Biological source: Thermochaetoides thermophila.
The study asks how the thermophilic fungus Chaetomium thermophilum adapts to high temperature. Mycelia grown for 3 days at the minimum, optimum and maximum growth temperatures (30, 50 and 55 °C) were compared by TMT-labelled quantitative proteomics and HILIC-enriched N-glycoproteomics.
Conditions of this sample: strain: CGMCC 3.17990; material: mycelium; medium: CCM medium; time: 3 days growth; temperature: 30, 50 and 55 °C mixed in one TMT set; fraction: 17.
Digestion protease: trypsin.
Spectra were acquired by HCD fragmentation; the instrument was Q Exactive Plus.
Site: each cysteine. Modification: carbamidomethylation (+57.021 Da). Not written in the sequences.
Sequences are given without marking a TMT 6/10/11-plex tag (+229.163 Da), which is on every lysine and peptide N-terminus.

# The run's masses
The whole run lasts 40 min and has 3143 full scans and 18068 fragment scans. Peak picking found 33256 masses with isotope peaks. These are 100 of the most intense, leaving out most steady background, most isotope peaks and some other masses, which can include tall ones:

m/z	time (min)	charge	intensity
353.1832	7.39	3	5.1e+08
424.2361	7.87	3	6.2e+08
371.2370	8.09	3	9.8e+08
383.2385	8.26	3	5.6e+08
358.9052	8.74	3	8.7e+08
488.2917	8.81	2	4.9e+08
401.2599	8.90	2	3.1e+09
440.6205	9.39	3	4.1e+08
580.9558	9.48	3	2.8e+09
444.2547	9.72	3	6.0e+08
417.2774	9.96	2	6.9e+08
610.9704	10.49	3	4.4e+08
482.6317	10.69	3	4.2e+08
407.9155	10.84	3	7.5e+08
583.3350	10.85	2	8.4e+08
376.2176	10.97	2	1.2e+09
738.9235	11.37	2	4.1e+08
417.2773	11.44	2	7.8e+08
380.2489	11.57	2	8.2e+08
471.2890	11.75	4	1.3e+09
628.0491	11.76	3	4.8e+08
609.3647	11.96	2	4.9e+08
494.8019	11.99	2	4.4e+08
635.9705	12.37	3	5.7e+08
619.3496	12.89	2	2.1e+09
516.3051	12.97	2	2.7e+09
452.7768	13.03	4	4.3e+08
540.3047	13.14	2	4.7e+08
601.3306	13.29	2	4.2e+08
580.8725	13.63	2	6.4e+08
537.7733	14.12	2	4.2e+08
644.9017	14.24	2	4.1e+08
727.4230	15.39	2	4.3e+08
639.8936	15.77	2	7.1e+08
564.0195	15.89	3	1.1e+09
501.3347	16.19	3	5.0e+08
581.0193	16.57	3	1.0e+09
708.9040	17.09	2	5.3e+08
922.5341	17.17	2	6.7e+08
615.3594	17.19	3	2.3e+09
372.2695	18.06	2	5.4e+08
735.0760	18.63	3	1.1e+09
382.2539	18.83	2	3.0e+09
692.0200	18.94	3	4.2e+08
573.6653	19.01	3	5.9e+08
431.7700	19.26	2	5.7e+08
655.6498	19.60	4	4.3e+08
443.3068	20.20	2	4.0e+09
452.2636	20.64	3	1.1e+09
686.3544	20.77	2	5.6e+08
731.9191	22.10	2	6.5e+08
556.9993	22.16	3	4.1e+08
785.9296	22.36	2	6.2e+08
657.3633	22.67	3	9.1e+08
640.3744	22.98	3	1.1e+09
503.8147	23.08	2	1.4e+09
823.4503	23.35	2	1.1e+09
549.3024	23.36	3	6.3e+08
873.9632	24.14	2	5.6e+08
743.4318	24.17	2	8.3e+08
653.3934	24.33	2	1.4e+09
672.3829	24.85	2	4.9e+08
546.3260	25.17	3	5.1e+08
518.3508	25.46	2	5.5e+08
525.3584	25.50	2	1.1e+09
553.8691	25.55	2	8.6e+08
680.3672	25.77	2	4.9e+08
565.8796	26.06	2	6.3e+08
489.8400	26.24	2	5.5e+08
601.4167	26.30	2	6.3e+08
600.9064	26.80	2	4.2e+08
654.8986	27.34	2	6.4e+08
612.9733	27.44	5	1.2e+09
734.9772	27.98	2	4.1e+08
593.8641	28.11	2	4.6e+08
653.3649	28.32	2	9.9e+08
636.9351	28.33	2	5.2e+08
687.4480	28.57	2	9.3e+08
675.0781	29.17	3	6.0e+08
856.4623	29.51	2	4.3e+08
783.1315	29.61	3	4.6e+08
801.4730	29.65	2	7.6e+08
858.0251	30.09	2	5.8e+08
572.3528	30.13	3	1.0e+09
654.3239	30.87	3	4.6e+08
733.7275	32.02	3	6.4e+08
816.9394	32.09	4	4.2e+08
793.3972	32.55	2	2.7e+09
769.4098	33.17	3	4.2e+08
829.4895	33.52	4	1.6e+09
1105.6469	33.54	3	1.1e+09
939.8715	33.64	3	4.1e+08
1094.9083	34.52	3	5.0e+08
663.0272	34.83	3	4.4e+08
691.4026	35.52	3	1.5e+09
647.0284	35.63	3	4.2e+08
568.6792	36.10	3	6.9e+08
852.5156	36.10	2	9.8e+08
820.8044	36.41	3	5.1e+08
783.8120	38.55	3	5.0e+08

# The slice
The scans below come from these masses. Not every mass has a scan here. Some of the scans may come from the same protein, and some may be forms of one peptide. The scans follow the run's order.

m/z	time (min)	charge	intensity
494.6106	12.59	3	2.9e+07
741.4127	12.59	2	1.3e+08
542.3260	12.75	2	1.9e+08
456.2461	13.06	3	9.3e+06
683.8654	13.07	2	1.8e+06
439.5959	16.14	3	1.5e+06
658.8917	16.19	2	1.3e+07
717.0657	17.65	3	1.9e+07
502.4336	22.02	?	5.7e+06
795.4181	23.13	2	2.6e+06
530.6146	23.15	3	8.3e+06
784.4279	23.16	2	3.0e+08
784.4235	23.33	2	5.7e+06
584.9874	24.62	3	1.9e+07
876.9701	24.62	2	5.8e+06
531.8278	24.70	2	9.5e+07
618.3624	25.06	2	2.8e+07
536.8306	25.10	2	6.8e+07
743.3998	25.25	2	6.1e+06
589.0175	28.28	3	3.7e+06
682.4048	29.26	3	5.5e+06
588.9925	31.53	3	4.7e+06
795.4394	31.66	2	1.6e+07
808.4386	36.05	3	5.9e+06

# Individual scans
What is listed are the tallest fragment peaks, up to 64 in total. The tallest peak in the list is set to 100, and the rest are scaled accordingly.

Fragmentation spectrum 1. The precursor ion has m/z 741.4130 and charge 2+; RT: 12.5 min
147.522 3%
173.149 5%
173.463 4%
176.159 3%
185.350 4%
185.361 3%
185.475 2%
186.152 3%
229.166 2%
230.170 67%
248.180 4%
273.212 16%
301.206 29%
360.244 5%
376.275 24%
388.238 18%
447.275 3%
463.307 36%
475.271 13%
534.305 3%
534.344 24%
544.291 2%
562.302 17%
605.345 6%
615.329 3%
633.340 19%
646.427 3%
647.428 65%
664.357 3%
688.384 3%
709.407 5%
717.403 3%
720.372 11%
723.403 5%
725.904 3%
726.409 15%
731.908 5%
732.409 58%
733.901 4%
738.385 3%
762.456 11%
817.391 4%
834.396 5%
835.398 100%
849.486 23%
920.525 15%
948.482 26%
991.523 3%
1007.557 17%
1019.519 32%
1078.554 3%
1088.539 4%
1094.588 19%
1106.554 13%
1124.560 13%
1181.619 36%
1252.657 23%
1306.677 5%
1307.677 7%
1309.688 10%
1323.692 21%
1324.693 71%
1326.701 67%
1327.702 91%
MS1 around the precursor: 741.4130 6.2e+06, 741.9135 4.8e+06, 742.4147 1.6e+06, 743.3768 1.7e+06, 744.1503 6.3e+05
Rank 1: ASSSASDLASK (99%)
Matched peaks: 376.275 [y1], 463.307 [y2], 534.344 [y3], 647.428 [y4], 762.456 [y5], 849.486 [y6], 920.525 [y7], 1007.557 [y8], 1094.588 [y9], 1181.619 [y10], 301.206 [b1], 388.238 [b2], 475.271 [b3], 562.302 [b4], 633.340 [b5], 720.372 [b6], 835.398 [b7], 948.482 [b8], 1019.519 [b9], 1106.554 [b10], 544.291 [b4-H2O], 615.329 [b5-H2O], 817.391 [b7-H2O], 1088.539 [b10-H2O], 273.212 [a1], 360.244 [a2], 447.275 [a3], 534.305 [a4], 605.345 [a5], 991.523 [a9], 1078.554 [a10], 732.409 [precursor-H2O^2], 230.170 [cleaved tag]

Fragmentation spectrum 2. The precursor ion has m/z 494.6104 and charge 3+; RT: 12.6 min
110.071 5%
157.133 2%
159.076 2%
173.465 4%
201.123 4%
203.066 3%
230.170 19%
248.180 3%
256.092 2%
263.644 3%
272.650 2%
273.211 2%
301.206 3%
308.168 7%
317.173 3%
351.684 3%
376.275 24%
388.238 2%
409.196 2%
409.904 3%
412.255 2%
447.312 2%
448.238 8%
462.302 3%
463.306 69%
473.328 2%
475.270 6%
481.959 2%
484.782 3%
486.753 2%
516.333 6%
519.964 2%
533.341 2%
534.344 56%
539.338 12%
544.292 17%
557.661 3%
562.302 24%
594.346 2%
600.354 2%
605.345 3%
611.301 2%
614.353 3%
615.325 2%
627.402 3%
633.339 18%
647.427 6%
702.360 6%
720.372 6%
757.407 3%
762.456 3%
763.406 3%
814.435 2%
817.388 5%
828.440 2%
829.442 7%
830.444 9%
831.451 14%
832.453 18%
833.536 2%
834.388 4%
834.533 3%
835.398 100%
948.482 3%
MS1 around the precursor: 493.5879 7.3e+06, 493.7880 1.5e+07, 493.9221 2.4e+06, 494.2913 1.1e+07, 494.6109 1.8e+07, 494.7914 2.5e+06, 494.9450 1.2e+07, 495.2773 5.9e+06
Same neutral mass as scan 1, in a different charge state and at about the same time. Shared peaks include that scan's b6, b7, b8, y1, y2, y3, y4 and y5.
Rank 1: ASSSASDLASK (99%)
Matched peaks: 376.275 [y1], 463.306 [y2], 534.344 [y3], 647.427 [y4], 762.456 [y5], 301.206 [b1], 388.238 [b2], 475.270 [b3], 562.302 [b4], 633.339 [b5], 720.372 [b6], 835.398 [b7], 948.482 [b8], 516.333 [y3-H2O], 832.453 [y6-NH3], 544.292 [b4-H2O], 615.325 [b5-H2O], 702.360 [b6-H2O], 817.388 [b7-H2O], 273.211 [a1], 605.345 [a5], 159.076 [internal SA], 203.066 [internal SD], 230.170 [cleaved tag]

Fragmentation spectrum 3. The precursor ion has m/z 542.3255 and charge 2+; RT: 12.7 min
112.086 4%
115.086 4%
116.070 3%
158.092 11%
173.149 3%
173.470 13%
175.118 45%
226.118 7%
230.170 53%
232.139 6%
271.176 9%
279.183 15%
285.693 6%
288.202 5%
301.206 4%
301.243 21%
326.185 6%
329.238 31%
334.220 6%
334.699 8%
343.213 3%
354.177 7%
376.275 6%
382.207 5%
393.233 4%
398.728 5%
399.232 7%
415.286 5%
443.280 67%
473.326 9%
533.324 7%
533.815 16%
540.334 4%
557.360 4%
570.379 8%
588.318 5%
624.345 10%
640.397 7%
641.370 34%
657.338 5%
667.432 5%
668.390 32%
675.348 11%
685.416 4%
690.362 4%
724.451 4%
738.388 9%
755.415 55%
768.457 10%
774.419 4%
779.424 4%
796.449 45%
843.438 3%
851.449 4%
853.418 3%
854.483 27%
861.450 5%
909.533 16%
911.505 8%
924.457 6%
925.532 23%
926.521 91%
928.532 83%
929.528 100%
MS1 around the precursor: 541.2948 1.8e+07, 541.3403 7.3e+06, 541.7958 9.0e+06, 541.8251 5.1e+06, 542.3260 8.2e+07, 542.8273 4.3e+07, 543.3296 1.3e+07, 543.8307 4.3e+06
Rank 1: VNPQQLR (99%)
Matched peaks: 175.118 [y1], 288.202 [y2], 641.370 [y5], 755.415 [y6], 329.238 [b1], 443.280 [b2], 540.334 [b3], 668.390 [b4], 796.449 [b5], 909.533 [b6], 158.092 [y1-NH3], 271.176 [y2-NH3], 399.232 [y3-NH3], 624.345 [y5-NH3], 738.388 [y6-NH3], 779.424 [b5-NH3], 301.243 [a1], 415.286 [a2], 640.397 [a4], 768.457 [a5], 533.324 [precursor-H2O^2], 533.815 [precursor-NH3^2], 226.118 [internal PQ], 354.177 [internal PQQ], 112.086 [immonium R-NH3], 230.170 [cleaved tag]

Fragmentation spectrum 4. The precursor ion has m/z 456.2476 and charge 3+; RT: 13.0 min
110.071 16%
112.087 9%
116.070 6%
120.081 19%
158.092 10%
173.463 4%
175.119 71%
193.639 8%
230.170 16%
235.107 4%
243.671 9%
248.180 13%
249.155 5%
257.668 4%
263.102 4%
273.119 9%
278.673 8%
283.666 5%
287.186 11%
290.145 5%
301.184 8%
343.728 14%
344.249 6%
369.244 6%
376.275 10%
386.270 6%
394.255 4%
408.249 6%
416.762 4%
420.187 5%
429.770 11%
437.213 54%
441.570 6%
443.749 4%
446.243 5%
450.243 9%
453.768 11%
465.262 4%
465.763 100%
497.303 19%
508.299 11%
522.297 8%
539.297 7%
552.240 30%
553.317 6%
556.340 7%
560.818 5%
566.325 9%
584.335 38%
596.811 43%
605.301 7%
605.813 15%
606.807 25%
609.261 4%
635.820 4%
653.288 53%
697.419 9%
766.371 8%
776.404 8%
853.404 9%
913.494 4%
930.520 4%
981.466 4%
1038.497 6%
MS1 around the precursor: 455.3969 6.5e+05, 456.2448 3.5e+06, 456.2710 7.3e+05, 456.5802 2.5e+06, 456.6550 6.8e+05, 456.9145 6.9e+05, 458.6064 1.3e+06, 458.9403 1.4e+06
Rank 1: RQSLTDFDR (99%)
Matched peaks: 175.119 [y1], 290.145 [y2], 437.213 [y3], 552.240 [y4], 653.288 [y5], 766.371 [y6], 853.404 [y7], 981.466 [y8], 386.270 [b1], 193.639 [b1^2], 257.668 [b2^2], 301.184 [b3^2], 408.249 [b5^2], 930.520 [b6], 465.763 [b6^2], 539.297 [b7^2], 596.811 [b8^2], 158.092 [y1-NH3], 273.119 [y2-NH3], 420.187 [y3-NH3], 497.303 [b2-NH3], 249.155 [b2-NH3^2], 584.335 [b3-NH3], 697.419 [b4-NH3], 913.494 [b6-NH3], 450.243 [precursor-H2O^3], 235.107 [internal DF-CO], 263.102 [internal DF], 112.087 [immonium R-NH3], 120.081 [immonium F], 230.170 [cleaved tag]

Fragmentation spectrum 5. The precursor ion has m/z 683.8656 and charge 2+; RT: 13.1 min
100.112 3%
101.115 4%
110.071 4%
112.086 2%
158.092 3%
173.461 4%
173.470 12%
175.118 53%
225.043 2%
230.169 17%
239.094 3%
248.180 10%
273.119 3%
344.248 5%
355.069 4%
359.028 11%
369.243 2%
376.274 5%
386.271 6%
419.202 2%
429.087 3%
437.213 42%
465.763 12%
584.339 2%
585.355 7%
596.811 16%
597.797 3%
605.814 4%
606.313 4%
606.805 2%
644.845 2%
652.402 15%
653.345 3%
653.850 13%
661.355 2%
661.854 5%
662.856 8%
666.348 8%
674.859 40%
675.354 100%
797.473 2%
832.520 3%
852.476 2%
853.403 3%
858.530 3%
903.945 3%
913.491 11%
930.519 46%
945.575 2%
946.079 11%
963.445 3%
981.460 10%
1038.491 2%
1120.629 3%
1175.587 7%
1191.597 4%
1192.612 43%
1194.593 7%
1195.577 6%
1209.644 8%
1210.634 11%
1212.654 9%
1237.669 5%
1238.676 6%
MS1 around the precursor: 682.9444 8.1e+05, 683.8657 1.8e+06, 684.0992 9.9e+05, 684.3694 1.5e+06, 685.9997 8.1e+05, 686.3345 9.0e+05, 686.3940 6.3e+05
The same neutral mass as scan 4, in a different charge state and at about the same time. Recurring here: scan 4's b1, b6, b6^2, b8^2, y1, y3, y7 and y8.
Rank 1: RQSLTDFDR (90%)
Matched peaks: 175.118 [y1], 437.213 [y3], 853.403 [y7], 981.460 [y8], 386.271 [b1], 930.519 [b6], 465.763 [b6^2], 1192.612 [b8], 596.811 [b8^2], 158.092 [y1-NH3], 273.119 [y2-NH3], 419.202 [y3-H2O], 963.445 [y8-H2O], 584.339 [b3-NH3], 913.491 [b6-NH3], 1175.587 [b8-NH3], 674.859 [precursor-H2O^2], 675.354 [precursor-NH3^2], 112.086 [immonium R-NH3], 230.169 [cleaved tag]

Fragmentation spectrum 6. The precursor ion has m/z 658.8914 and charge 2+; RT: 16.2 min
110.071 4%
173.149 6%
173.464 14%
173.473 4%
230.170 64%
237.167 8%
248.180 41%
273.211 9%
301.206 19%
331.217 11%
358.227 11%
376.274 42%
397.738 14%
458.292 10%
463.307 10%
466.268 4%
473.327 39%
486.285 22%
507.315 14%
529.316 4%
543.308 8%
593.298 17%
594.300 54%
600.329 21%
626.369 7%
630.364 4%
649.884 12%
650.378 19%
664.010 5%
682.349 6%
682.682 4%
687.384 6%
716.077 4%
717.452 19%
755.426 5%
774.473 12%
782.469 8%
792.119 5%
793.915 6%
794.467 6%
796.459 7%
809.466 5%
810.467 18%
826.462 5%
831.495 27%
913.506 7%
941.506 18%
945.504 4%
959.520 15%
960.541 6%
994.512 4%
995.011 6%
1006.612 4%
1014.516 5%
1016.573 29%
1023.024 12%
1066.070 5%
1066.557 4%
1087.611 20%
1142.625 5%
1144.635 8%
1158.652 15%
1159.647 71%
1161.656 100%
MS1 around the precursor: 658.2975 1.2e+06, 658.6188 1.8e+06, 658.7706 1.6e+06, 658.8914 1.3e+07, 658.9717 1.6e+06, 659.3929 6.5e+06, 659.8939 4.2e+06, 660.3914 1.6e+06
Rank 1: AGQGGPLMK (99%)
Matched peaks: 376.274 [y1], 507.315 [y2], 717.452 [y4], 774.473 [y5], 831.495 [y6], 1016.573 [y8], 301.206 [b1], 358.227 [b2], 486.285 [b3], 543.308 [b4], 600.329 [b5], 810.467 [b7], 941.506 [b8], 273.211 [a1], 458.292 [a3], 782.469 [a7], 913.506 [a8], 649.884 [precursor-H2O^2], 650.378 [precursor-NH3^2], 230.170 [cleaved tag]

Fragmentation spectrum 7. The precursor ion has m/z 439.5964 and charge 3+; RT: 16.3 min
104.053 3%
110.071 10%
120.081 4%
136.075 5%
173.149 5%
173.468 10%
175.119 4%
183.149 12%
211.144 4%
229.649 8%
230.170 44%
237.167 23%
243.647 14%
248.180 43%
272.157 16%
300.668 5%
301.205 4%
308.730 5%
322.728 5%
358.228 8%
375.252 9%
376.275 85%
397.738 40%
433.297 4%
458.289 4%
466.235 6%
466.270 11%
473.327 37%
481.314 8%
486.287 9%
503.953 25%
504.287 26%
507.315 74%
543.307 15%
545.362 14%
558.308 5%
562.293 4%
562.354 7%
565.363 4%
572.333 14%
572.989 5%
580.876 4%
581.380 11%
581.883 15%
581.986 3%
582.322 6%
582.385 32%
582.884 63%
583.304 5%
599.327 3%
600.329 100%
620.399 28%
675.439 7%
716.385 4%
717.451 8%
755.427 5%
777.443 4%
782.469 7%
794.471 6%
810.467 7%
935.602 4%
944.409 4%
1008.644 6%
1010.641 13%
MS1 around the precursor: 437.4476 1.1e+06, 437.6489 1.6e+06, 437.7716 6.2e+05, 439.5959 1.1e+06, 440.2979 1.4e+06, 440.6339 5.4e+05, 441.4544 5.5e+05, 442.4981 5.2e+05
The same neutral mass as scan 6, at another charge and at about the same time. Shared peaks include scan 6's b2, b3, b4, b5, b7, y1, y2 and y4.
Rank 1: AGQGGPLMK (99%)
Matched peaks: 376.275 [y1], 507.315 [y2], 620.399 [y3], 717.451 [y4], 301.205 [b1], 358.228 [b2], 486.287 [b3], 543.307 [b4], 600.329 [b5], 810.467 [b7], 582.322 [b5-H2O], 583.304 [b5-NH3], 458.289 [a3], 572.333 [a5], 782.469 [a7], 104.053 [immonium M], 230.170 [cleaved tag]

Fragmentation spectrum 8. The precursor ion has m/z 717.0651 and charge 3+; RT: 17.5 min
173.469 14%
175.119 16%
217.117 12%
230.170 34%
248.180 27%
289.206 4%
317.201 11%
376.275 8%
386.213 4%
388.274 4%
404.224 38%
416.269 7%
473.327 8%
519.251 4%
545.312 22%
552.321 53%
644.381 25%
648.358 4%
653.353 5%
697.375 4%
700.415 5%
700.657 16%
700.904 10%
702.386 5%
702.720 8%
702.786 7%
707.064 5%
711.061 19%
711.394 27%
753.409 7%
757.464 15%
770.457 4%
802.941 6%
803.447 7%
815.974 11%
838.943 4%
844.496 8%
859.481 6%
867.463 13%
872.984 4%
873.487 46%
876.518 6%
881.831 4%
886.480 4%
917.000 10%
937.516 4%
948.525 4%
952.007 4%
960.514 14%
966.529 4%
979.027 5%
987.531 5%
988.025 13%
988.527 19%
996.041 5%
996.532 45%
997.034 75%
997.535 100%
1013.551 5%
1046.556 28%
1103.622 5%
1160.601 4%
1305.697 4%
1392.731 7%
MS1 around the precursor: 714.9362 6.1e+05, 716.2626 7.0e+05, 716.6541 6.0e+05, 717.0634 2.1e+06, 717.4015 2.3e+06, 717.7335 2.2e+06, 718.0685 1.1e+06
Rank 1: SVEVLSSDNIKDQTR (99%)
Matched peaks: 175.119 [y1], 404.224 [y3], 519.251 [y4], 552.321 [y7^2], 1305.697 [y9], 653.353 [y9^2], 1392.731 [y10], 753.409 [y11^2], 802.941 [y12^2], 867.463 [y13^2], 917.000 [y14^2], 317.201 [b1], 416.269 [b2], 545.312 [b3], 644.381 [b4], 757.464 [b5], 844.496 [b6], 1046.556 [b8], 1160.601 [b9], 815.974 [b11^2], 873.487 [b12^2], 937.516 [b13^2], 386.213 [y3-H2O], 859.481 [y5-NH3], 979.027 [b14-H2O^2], 289.206 [a1], 388.274 [a2], 711.061 [precursor-H2O^3], 711.394 [precursor-NH3^3], 700.415 [internal DNIK], 230.170 [cleaved tag], 803.447 [y12^2 13C]

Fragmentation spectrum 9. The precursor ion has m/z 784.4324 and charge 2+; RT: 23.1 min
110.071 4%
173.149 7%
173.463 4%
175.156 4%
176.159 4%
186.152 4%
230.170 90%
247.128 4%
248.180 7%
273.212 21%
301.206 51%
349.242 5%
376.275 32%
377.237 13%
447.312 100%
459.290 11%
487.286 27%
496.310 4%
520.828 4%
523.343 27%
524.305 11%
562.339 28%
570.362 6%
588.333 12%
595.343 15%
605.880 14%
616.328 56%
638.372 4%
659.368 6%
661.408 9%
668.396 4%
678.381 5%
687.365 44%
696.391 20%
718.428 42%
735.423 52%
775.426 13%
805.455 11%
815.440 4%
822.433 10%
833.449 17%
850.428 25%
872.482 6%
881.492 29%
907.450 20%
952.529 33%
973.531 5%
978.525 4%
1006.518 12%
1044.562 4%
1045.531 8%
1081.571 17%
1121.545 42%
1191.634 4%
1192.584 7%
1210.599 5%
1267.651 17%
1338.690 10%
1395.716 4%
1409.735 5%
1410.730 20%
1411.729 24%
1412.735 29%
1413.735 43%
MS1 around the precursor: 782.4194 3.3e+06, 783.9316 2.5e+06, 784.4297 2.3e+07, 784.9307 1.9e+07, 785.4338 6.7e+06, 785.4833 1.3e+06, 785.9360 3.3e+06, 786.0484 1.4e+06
Rank 1: AWEAYGVDAK (90%)
Matched peaks: 376.275 [y1], 447.312 [y2], 562.339 [y3], 661.408 [y4], 718.428 [y5], 881.492 [y6], 952.529 [y7], 1081.571 [y8], 1267.651 [y9], 301.206 [b1], 487.286 [b2], 616.328 [b3], 687.365 [b4], 850.428 [b5], 907.450 [b6], 1006.518 [b7], 1121.545 [b8], 1192.584 [b9], 273.212 [a1], 459.290 [a2], 588.333 [a3], 659.368 [a4], 822.433 [a5], 978.525 [a7], 775.426 [precursor-H2O^2], 230.170 [cleaved tag]

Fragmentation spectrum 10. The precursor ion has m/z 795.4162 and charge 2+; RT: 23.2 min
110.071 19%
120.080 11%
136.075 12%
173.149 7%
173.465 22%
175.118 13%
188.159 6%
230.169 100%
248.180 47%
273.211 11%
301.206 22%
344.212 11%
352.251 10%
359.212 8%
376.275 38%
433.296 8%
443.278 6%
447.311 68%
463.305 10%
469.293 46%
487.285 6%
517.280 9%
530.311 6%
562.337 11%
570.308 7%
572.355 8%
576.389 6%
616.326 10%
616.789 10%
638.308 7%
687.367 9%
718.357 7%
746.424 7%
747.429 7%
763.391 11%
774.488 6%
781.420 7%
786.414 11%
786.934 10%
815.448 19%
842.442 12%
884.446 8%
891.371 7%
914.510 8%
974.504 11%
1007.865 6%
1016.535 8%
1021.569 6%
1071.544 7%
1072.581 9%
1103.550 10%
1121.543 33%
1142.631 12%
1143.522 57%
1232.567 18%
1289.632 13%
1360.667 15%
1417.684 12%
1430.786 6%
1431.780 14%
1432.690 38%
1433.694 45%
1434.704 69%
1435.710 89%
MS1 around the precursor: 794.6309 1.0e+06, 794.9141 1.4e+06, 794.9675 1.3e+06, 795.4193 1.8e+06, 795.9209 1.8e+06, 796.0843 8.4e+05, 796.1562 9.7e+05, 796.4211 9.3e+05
Against scan 9, this peptide measures about 21.97 Da heavier. Shared peaks include that scan's b1, b2, b3, b4, y1 and y2. Shifted by that mass: that scan's b8 to 1143.522, y7 to 974.504, y8 to 1103.550, y9 to 1289.632.
Rank 1: AWEAYGVDAK, carrying a sodium ion in place of a proton (+21.982 Da) at an undetermined site (90%)
Matched peaks: 376.275 [y1], 447.311 [y2], 974.504 [y7], 1103.550 [y8], 1289.632 [y9], 301.206 [b1], 487.285 [b2], 616.326 [b3], 687.367 [b4], 1143.522 [b8], 273.211 [a1], 786.414 [precursor-H2O^2], 136.075 [immonium Y], 230.169 [cleaved tag]

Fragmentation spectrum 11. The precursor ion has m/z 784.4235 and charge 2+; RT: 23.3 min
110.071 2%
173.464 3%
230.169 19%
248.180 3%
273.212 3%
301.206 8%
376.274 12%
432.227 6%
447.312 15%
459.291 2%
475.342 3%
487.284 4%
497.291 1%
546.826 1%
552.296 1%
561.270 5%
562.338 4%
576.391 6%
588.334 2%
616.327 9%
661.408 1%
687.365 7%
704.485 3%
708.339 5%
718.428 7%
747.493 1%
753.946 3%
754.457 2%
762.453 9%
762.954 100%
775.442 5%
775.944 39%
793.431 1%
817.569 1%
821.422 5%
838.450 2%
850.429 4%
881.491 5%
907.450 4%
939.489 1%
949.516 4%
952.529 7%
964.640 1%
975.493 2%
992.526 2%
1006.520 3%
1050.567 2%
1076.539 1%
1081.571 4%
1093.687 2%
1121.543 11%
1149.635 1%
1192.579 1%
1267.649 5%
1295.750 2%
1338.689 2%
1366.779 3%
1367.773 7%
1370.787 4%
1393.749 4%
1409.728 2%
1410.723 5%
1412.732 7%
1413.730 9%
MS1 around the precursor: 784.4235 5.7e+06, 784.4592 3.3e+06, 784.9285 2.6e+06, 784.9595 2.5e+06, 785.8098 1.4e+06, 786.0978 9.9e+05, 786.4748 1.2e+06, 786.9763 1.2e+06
The same precursor as scan 9 and at about the same time. The peaks in common include that scan's y2, y3, y4, y5, y6, y7, y8 and y9.
Rank 1: AWEAYGVDAK (90%)
Matched peaks: 376.274 [y1], 447.312 [y2], 562.338 [y3], 661.408 [y4], 718.428 [y5], 881.491 [y6], 952.529 [y7], 1081.571 [y8], 1267.649 [y9], 301.206 [b1], 487.284 [b2], 616.327 [b3], 687.365 [b4], 850.429 [b5], 907.450 [b6], 1006.520 [b7], 1121.543 [b8], 1192.579 [b9], 273.212 [a1], 459.291 [a2], 588.334 [a3], 230.169 [cleaved tag]

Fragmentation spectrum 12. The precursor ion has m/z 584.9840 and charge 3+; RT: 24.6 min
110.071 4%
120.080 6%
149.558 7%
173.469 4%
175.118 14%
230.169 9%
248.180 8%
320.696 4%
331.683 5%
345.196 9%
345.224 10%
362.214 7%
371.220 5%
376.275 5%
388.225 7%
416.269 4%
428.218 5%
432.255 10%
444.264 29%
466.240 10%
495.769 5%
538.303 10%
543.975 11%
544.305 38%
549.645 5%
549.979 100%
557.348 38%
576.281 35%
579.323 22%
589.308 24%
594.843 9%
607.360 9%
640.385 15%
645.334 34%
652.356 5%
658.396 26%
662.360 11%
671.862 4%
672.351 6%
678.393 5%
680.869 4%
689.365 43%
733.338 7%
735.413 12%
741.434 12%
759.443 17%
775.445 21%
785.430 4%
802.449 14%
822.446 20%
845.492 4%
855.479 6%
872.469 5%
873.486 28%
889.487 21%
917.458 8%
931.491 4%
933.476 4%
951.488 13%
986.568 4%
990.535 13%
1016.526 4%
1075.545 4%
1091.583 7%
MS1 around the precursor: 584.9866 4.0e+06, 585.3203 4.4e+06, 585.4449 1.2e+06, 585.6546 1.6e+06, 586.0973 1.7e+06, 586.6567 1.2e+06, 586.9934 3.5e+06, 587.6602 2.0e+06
Rank 1: SSGDLLESGVLYQR (99%)
Matched peaks: 175.118 [y1], 466.240 [y3], 579.323 [y4], 678.393 [y5], 735.413 [y6], 822.446 [y7], 951.488 [y8], 576.281 [b4], 689.365 [b5], 802.449 [b6], 931.491 [b7], 1075.545 [b9], 933.476 [y8-H2O], 230.169 [cleaved tag]

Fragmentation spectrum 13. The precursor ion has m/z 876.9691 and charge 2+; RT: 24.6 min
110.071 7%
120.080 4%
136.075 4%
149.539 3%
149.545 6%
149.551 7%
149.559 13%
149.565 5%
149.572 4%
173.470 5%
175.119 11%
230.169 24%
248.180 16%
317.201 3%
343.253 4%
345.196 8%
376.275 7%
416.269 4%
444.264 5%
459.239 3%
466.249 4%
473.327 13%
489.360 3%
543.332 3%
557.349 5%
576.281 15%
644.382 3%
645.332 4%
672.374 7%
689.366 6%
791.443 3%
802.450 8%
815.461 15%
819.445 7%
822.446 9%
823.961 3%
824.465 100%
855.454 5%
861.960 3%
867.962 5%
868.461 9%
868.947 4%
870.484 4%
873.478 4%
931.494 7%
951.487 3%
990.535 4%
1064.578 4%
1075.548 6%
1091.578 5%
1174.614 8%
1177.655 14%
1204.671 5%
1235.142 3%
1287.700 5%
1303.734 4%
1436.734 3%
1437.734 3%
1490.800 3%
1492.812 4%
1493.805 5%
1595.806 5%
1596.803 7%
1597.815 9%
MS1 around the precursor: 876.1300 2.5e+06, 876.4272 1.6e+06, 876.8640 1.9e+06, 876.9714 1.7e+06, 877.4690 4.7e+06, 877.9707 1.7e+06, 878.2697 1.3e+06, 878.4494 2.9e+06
Same neutral mass as scan 12, at another charge and at about the same time. Shared peaks include that scan's b4, b5, b6, b7, b9, y1, y7 and y8.
Rank 1: SSGDLLESGVLYQR (99%)
Matched peaks: 175.119 [y1], 822.446 [y7], 951.487 [y8], 1064.578 [y9], 1177.655 [y10], 1436.734 [y13], 317.201 [b1], 576.281 [b4], 689.366 [b5], 802.450 [b6], 931.494 [b7], 1075.548 [b9], 1174.614 [b10], 1287.700 [b11], 867.962 [precursor-H2O^2], 868.461 [precursor-NH3^2], 136.075 [immonium Y], 230.169 [cleaved tag], 1437.734 [y13 13C]

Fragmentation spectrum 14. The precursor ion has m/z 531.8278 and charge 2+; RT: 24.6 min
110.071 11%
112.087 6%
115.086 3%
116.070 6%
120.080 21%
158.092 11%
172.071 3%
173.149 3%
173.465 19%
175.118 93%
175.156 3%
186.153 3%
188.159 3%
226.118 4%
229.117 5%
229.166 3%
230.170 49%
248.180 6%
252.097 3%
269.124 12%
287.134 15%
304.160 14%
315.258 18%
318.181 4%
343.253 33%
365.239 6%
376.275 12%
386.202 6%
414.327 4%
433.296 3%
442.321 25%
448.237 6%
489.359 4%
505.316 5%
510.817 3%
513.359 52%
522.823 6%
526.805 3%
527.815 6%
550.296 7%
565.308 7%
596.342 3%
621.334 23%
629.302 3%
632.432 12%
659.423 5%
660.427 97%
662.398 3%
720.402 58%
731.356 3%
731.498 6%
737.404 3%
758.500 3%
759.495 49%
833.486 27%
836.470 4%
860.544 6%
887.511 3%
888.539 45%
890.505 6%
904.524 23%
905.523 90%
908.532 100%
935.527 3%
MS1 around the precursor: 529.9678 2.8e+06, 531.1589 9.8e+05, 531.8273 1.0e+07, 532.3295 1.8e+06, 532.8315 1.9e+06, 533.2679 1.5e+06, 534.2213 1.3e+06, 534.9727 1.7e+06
Rank 1: LVAFVER (99%)
Matched peaks: 175.118 [y1], 304.160 [y2], 550.296 [y4], 621.334 [y5], 720.402 [y6], 343.253 [b1], 442.321 [b2], 513.359 [b3], 660.427 [b4], 759.495 [b5], 888.539 [b6], 158.092 [y1-NH3], 287.134 [y2-NH3], 386.202 [y3-NH3], 315.258 [a1], 414.327 [a2], 632.432 [a4], 731.498 [a5], 860.544 [a6], 522.823 [precursor-H2O^2], 229.117 [internal VE], 318.181 [internal VAF], 112.087 [immonium R-NH3], 120.080 [immonium F], 230.170 [cleaved tag]

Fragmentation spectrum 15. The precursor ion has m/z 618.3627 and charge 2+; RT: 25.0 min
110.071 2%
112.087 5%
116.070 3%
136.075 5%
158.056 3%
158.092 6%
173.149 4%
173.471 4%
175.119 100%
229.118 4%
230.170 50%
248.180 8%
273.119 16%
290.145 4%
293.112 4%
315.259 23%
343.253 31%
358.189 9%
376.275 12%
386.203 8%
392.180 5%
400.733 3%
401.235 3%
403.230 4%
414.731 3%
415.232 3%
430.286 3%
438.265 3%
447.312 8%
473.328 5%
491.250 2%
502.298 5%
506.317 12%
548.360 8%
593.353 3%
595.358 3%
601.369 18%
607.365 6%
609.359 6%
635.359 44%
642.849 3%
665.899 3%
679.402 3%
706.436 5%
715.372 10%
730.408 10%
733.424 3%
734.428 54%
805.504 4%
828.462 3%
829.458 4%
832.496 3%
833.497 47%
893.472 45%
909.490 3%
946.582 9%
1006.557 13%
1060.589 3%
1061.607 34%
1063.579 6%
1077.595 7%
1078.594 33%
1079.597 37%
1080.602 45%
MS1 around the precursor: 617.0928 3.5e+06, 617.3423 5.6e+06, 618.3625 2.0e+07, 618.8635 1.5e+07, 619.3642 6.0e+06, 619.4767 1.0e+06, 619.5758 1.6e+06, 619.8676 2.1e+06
Rank 1: IYEVVIDR (99%)
Matched peaks: 175.119 [y1], 290.145 [y2], 403.230 [y3], 502.298 [y4], 601.369 [y5], 730.408 [y6], 893.472 [y7], 343.253 [b1], 506.317 [b2], 635.359 [b3], 734.428 [b4], 833.497 [b5], 946.582 [b6], 1061.607 [b7], 158.092 [y1-NH3], 273.119 [y2-NH3], 386.203 [y3-NH3], 315.259 [a1], 607.365 [a3], 706.436 [a4], 805.504 [a5], 609.359 [precursor-H2O^2], 229.118 [internal EV], 293.112 [internal YE], 392.180 [internal YEV], 491.250 [internal YEVV], 112.087 [immonium R-NH3], 136.075 [immonium Y], 230.170 [cleaved tag]

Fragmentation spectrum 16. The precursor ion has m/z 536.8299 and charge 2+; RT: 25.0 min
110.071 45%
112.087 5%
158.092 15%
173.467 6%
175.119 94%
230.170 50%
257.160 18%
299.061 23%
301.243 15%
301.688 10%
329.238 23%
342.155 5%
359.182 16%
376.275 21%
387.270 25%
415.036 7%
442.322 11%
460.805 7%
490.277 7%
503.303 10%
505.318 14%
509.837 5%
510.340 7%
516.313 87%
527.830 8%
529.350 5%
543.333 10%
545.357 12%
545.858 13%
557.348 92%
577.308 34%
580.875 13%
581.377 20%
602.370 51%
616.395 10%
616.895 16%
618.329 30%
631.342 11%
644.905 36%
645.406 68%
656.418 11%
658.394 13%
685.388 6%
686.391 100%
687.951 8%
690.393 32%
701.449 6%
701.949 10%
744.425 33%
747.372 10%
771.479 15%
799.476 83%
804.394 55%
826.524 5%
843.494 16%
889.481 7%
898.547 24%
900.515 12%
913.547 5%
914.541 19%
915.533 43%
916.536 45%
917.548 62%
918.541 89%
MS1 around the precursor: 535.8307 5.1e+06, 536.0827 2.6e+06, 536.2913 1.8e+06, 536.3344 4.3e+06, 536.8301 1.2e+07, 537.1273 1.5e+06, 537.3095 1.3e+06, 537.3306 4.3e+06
Rank 1: VLDELVR (99%)
Matched peaks: 175.119 [y1], 387.270 [y3], 516.313 [y4], 631.342 [y5], 744.425 [y6], 329.238 [b1], 442.322 [b2], 557.348 [b3], 686.391 [b4], 799.476 [b5], 898.547 [b6], 158.092 [y1-NH3], 257.160 [y2-NH3], 301.243 [a1], 529.350 [a3], 658.394 [a4], 771.479 [a5], 527.830 [precursor-H2O^2], 112.087 [immonium R-NH3], 230.170 [cleaved tag]

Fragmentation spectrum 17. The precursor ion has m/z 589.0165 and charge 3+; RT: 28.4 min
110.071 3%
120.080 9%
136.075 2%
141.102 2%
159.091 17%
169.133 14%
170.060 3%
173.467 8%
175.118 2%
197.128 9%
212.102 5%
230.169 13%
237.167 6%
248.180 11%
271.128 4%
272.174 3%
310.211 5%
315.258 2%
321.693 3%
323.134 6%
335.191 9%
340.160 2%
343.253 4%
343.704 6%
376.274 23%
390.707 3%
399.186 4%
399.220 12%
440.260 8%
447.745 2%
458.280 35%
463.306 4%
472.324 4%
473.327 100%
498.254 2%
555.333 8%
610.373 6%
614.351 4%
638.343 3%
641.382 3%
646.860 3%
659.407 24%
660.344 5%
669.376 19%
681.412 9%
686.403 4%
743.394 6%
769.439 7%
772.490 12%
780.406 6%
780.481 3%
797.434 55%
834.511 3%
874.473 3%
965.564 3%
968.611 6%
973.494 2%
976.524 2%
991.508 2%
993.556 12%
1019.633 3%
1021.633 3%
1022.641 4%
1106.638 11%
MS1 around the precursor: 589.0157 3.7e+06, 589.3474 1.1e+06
Rank 1: LDPNQPVLWPK (99%)
Matched peaks: 376.274 [y1], 473.327 [y2], 237.167 [y2^2], 659.407 [y3], 772.490 [y4], 968.611 [y6], 343.253 [b1], 458.280 [b2], 555.333 [b3], 669.376 [b4], 797.434 [b5], 993.556 [b7], 1106.638 [b8], 321.693 [y3-NH3^2], 780.406 [b5-NH3], 976.524 [b7-NH3], 315.258 [a1], 641.382 [a4], 769.439 [a5], 965.564 [a7], 169.133 [internal PV-CO], 197.128 [internal PV], 212.102 [internal PN], 310.211 [internal PVL], 340.160 [internal PNQ], 159.091 [immonium W], 230.169 [cleaved tag]

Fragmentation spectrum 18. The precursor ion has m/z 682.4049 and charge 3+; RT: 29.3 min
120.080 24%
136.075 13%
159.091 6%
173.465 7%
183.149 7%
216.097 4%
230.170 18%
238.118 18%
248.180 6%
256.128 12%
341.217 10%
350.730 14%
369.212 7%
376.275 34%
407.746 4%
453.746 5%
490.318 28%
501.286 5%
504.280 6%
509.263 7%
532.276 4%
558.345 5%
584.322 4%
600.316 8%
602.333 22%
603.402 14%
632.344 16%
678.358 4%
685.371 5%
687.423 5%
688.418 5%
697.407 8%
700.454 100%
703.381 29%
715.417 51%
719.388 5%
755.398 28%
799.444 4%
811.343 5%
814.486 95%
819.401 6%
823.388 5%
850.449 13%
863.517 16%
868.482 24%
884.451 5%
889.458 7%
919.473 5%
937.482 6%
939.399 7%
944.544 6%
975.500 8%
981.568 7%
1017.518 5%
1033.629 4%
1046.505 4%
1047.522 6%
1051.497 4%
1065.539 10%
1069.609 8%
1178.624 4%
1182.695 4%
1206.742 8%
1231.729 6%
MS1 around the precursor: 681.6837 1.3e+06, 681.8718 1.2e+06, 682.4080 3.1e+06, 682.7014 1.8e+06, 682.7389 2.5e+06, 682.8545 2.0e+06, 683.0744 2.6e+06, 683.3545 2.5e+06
Rank 1: EAATLVPTGLYPLNK (99%)
Matched peaks: 376.275 [y1], 490.318 [y2], 603.402 [y3], 700.454 [y4], 350.730 [y4^2], 863.517 [y5], 1033.629 [y7], 1231.729 [y9], 501.286 [b3], 602.333 [b4], 715.417 [b5], 814.486 [b6], 1069.609 [b9], 1182.695 [b10], 584.322 [b4-H2O], 697.407 [b5-H2O], 687.423 [a5], 238.118 [internal PTG-H2O], 256.128 [internal PTG], 369.212 [internal PTGL], 532.276 [internal PTGLY], 136.075 [immonium Y], 230.170 [cleaved tag]

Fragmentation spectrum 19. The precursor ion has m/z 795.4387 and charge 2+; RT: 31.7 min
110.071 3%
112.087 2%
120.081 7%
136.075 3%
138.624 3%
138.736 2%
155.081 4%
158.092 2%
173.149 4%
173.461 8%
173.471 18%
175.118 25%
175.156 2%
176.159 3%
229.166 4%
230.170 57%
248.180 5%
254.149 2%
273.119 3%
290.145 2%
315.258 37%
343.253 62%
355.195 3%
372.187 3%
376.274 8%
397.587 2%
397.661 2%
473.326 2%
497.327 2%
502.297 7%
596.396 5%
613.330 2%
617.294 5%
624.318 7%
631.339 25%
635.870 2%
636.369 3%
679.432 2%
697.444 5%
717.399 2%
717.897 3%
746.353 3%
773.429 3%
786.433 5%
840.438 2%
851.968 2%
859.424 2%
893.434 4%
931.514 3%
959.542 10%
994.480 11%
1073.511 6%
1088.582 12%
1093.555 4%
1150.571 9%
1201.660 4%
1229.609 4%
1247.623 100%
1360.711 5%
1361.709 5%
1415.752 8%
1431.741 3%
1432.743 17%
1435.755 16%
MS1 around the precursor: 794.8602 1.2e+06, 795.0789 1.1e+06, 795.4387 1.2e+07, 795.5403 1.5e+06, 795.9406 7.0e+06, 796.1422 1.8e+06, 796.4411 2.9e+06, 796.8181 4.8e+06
Rank 1: LPGVTFDELVDR (99%)
Matched peaks: 175.118 [y1], 290.145 [y2], 502.297 [y4], 631.339 [y5], 893.434 [y7], 994.480 [y8], 1093.555 [y9], 1150.571 [y10], 1247.623 [y11], 624.318 [y11^2], 343.253 [b1], 497.327 [b3], 596.396 [b4], 697.444 [b5], 959.542 [b7], 1088.582 [b8], 1201.660 [b9], 1415.752 [b11], 158.092 [y1-NH3], 273.119 [y2-NH3], 372.187 [y3-NH3], 613.330 [y5-H2O], 1229.609 [y11-H2O], 679.432 [b5-H2O], 315.258 [a1], 786.433 [precursor-H2O^2], 155.081 [internal PG], 254.149 [internal PGV], 355.195 [internal PGVT], 617.294 [internal PGVTFD], 112.087 [immonium R-NH3], 120.081 [immonium F], 230.170 [cleaved tag]

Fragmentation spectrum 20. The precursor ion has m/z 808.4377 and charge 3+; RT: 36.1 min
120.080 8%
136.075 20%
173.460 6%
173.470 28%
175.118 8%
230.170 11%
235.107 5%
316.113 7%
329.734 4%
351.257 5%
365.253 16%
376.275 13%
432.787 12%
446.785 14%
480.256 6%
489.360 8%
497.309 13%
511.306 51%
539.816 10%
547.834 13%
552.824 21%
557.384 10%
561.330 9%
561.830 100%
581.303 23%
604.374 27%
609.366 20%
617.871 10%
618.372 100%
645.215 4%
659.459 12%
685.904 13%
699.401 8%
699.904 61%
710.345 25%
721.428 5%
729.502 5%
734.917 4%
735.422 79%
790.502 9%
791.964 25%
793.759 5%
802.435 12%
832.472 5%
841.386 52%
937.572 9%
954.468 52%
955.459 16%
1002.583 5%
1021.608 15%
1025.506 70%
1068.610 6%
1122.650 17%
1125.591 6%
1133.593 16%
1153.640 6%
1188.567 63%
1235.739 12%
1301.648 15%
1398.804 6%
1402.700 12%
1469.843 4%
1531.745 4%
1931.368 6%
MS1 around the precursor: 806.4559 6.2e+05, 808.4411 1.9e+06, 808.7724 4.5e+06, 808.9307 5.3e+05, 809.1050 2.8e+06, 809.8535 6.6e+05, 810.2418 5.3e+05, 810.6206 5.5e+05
Rank 1: KAAYETLYALMETAFSR (99%)
Matched peaks: 175.118 [y1], 480.256 [y4], 581.303 [y5], 710.345 [y6], 841.386 [y7], 954.468 [y8], 1025.506 [y9], 1188.567 [y10], 1301.648 [y11], 1402.700 [y12], 1531.745 [y13], 329.734 [b2^2], 729.502 [b3], 365.253 [b3^2], 446.785 [b4^2], 1021.608 [b5], 511.306 [b5^2], 1122.650 [b6], 561.830 [b6^2], 1235.739 [b7], 618.372 [b7^2], 1398.804 [b8], 699.904 [b8^2], 1469.843 [b9], 735.422 [b9^2], 791.964 [b10^2], 552.824 [b6-H2O^2], 609.366 [b7-H2O^2], 802.435 [precursor-H2O^3], 235.107 [internal AY], 120.080 [immonium F], 136.075 [immonium Y], 230.170 [cleaved tag]

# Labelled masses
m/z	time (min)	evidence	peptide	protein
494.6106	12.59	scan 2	ASSSASDLASK	ATP synthase-like protein (G0SCT4)
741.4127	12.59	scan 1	ASSSASDLASK	ATP synthase-like protein (G0SCT4)
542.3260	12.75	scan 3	VNPQQLR	ATP synthase-like protein (G0SCT4)
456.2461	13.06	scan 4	RQSLTDFDR	60S ribosomal protein L14-like protein (G0S1R0)
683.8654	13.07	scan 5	RQSLTDFDR	60S ribosomal protein L14-like protein (G0S1R0)
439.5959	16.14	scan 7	AGQGGPLMK	Putative TATA binding protein interacting protein (G0S784)
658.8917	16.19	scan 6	AGQGGPLMK	Putative TATA binding protein interacting protein (G0S784)
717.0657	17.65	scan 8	SVEVLSSDNIKDQTR	Putative TATA binding protein interacting protein (G0S784)
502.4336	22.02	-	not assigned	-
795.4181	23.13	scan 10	AWEAYGVDAK + a sodium ion in place of a proton (+21.982 Da) (site open)	60S ribosomal protein L14-like protein (G0S1R0)
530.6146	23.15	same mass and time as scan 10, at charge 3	AWEAYGVDAK with a sodium ion in place of a proton (+21.982 Da) (unlocalised)	60S ribosomal protein L14-like protein (G0S1R0)
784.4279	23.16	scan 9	AWEAYGVDAK	60S ribosomal protein L14-like protein (G0S1R0)
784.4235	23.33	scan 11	AWEAYGVDAK	60S ribosomal protein L14-like protein (G0S1R0)
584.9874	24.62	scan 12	SSGDLLESGVLYQR	Putative TATA binding protein interacting protein (G0S784)
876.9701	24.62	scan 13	SSGDLLESGVLYQR	Putative TATA binding protein interacting protein (G0S784)
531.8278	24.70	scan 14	LVAFVER	ATP synthase-like protein (G0SCT4)
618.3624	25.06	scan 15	IYEVVIDR	Putative TATA binding protein interacting protein (G0S784)
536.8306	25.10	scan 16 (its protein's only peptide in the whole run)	VLDELVR	Ribose-5-phosphate isomerase (G0S4N8) (rests on one peptide)
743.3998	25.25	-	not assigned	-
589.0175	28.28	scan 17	LDPNQPVLWPK	Putative ras guanyl-nucleotide exchange factor (G0RZ91)
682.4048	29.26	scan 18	EAATLVPTGLYPLNK	Putative ras guanyl-nucleotide exchange factor (G0RZ91)
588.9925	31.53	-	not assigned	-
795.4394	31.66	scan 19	LPGVTFDELVDR	Putative ras guanyl-nucleotide exchange factor (G0RZ91)
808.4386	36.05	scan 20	KAAYETLYALMETAFSR	Putative TATA binding protein interacting protein (G0S784)

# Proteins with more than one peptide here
- Scans 1, 2, 3 and 14: 3 peptides of ATP synthase-like protein (CTHT_0058350, G0SCT4, Chaetomium thermophilum). These scans cover residues 44-54, 91-97 and 151-157 of its 202 residues.
- Scans 4, 5, 9, 10 and 11: 2 peptides of 60S ribosomal protein L14-like protein (CTHT_0014490, G0S1R0, Chaetomium thermophilum). These scans cover residues 84-93 and 109-117 of its 142 residues.
- Scans 6, 7, 8, 12, 13, 15 and 20: 5 peptides of Putative TATA binding protein interacting protein (CTHT_0027780, G0S784, Chaetomium thermophilum). These scans cover residues 244-258, 412-425, 685-692, 889-897 and 1196-1212 of its 1353 residues.
- Scans 17, 18 and 19: 3 peptides of Putative ras guanyl-nucleotide exchange factor (CTHT_0002130, G0RZ91, Chaetomium thermophilum). These scans cover residues 337-347, 576-587 and 784-798 of its 1064 residues.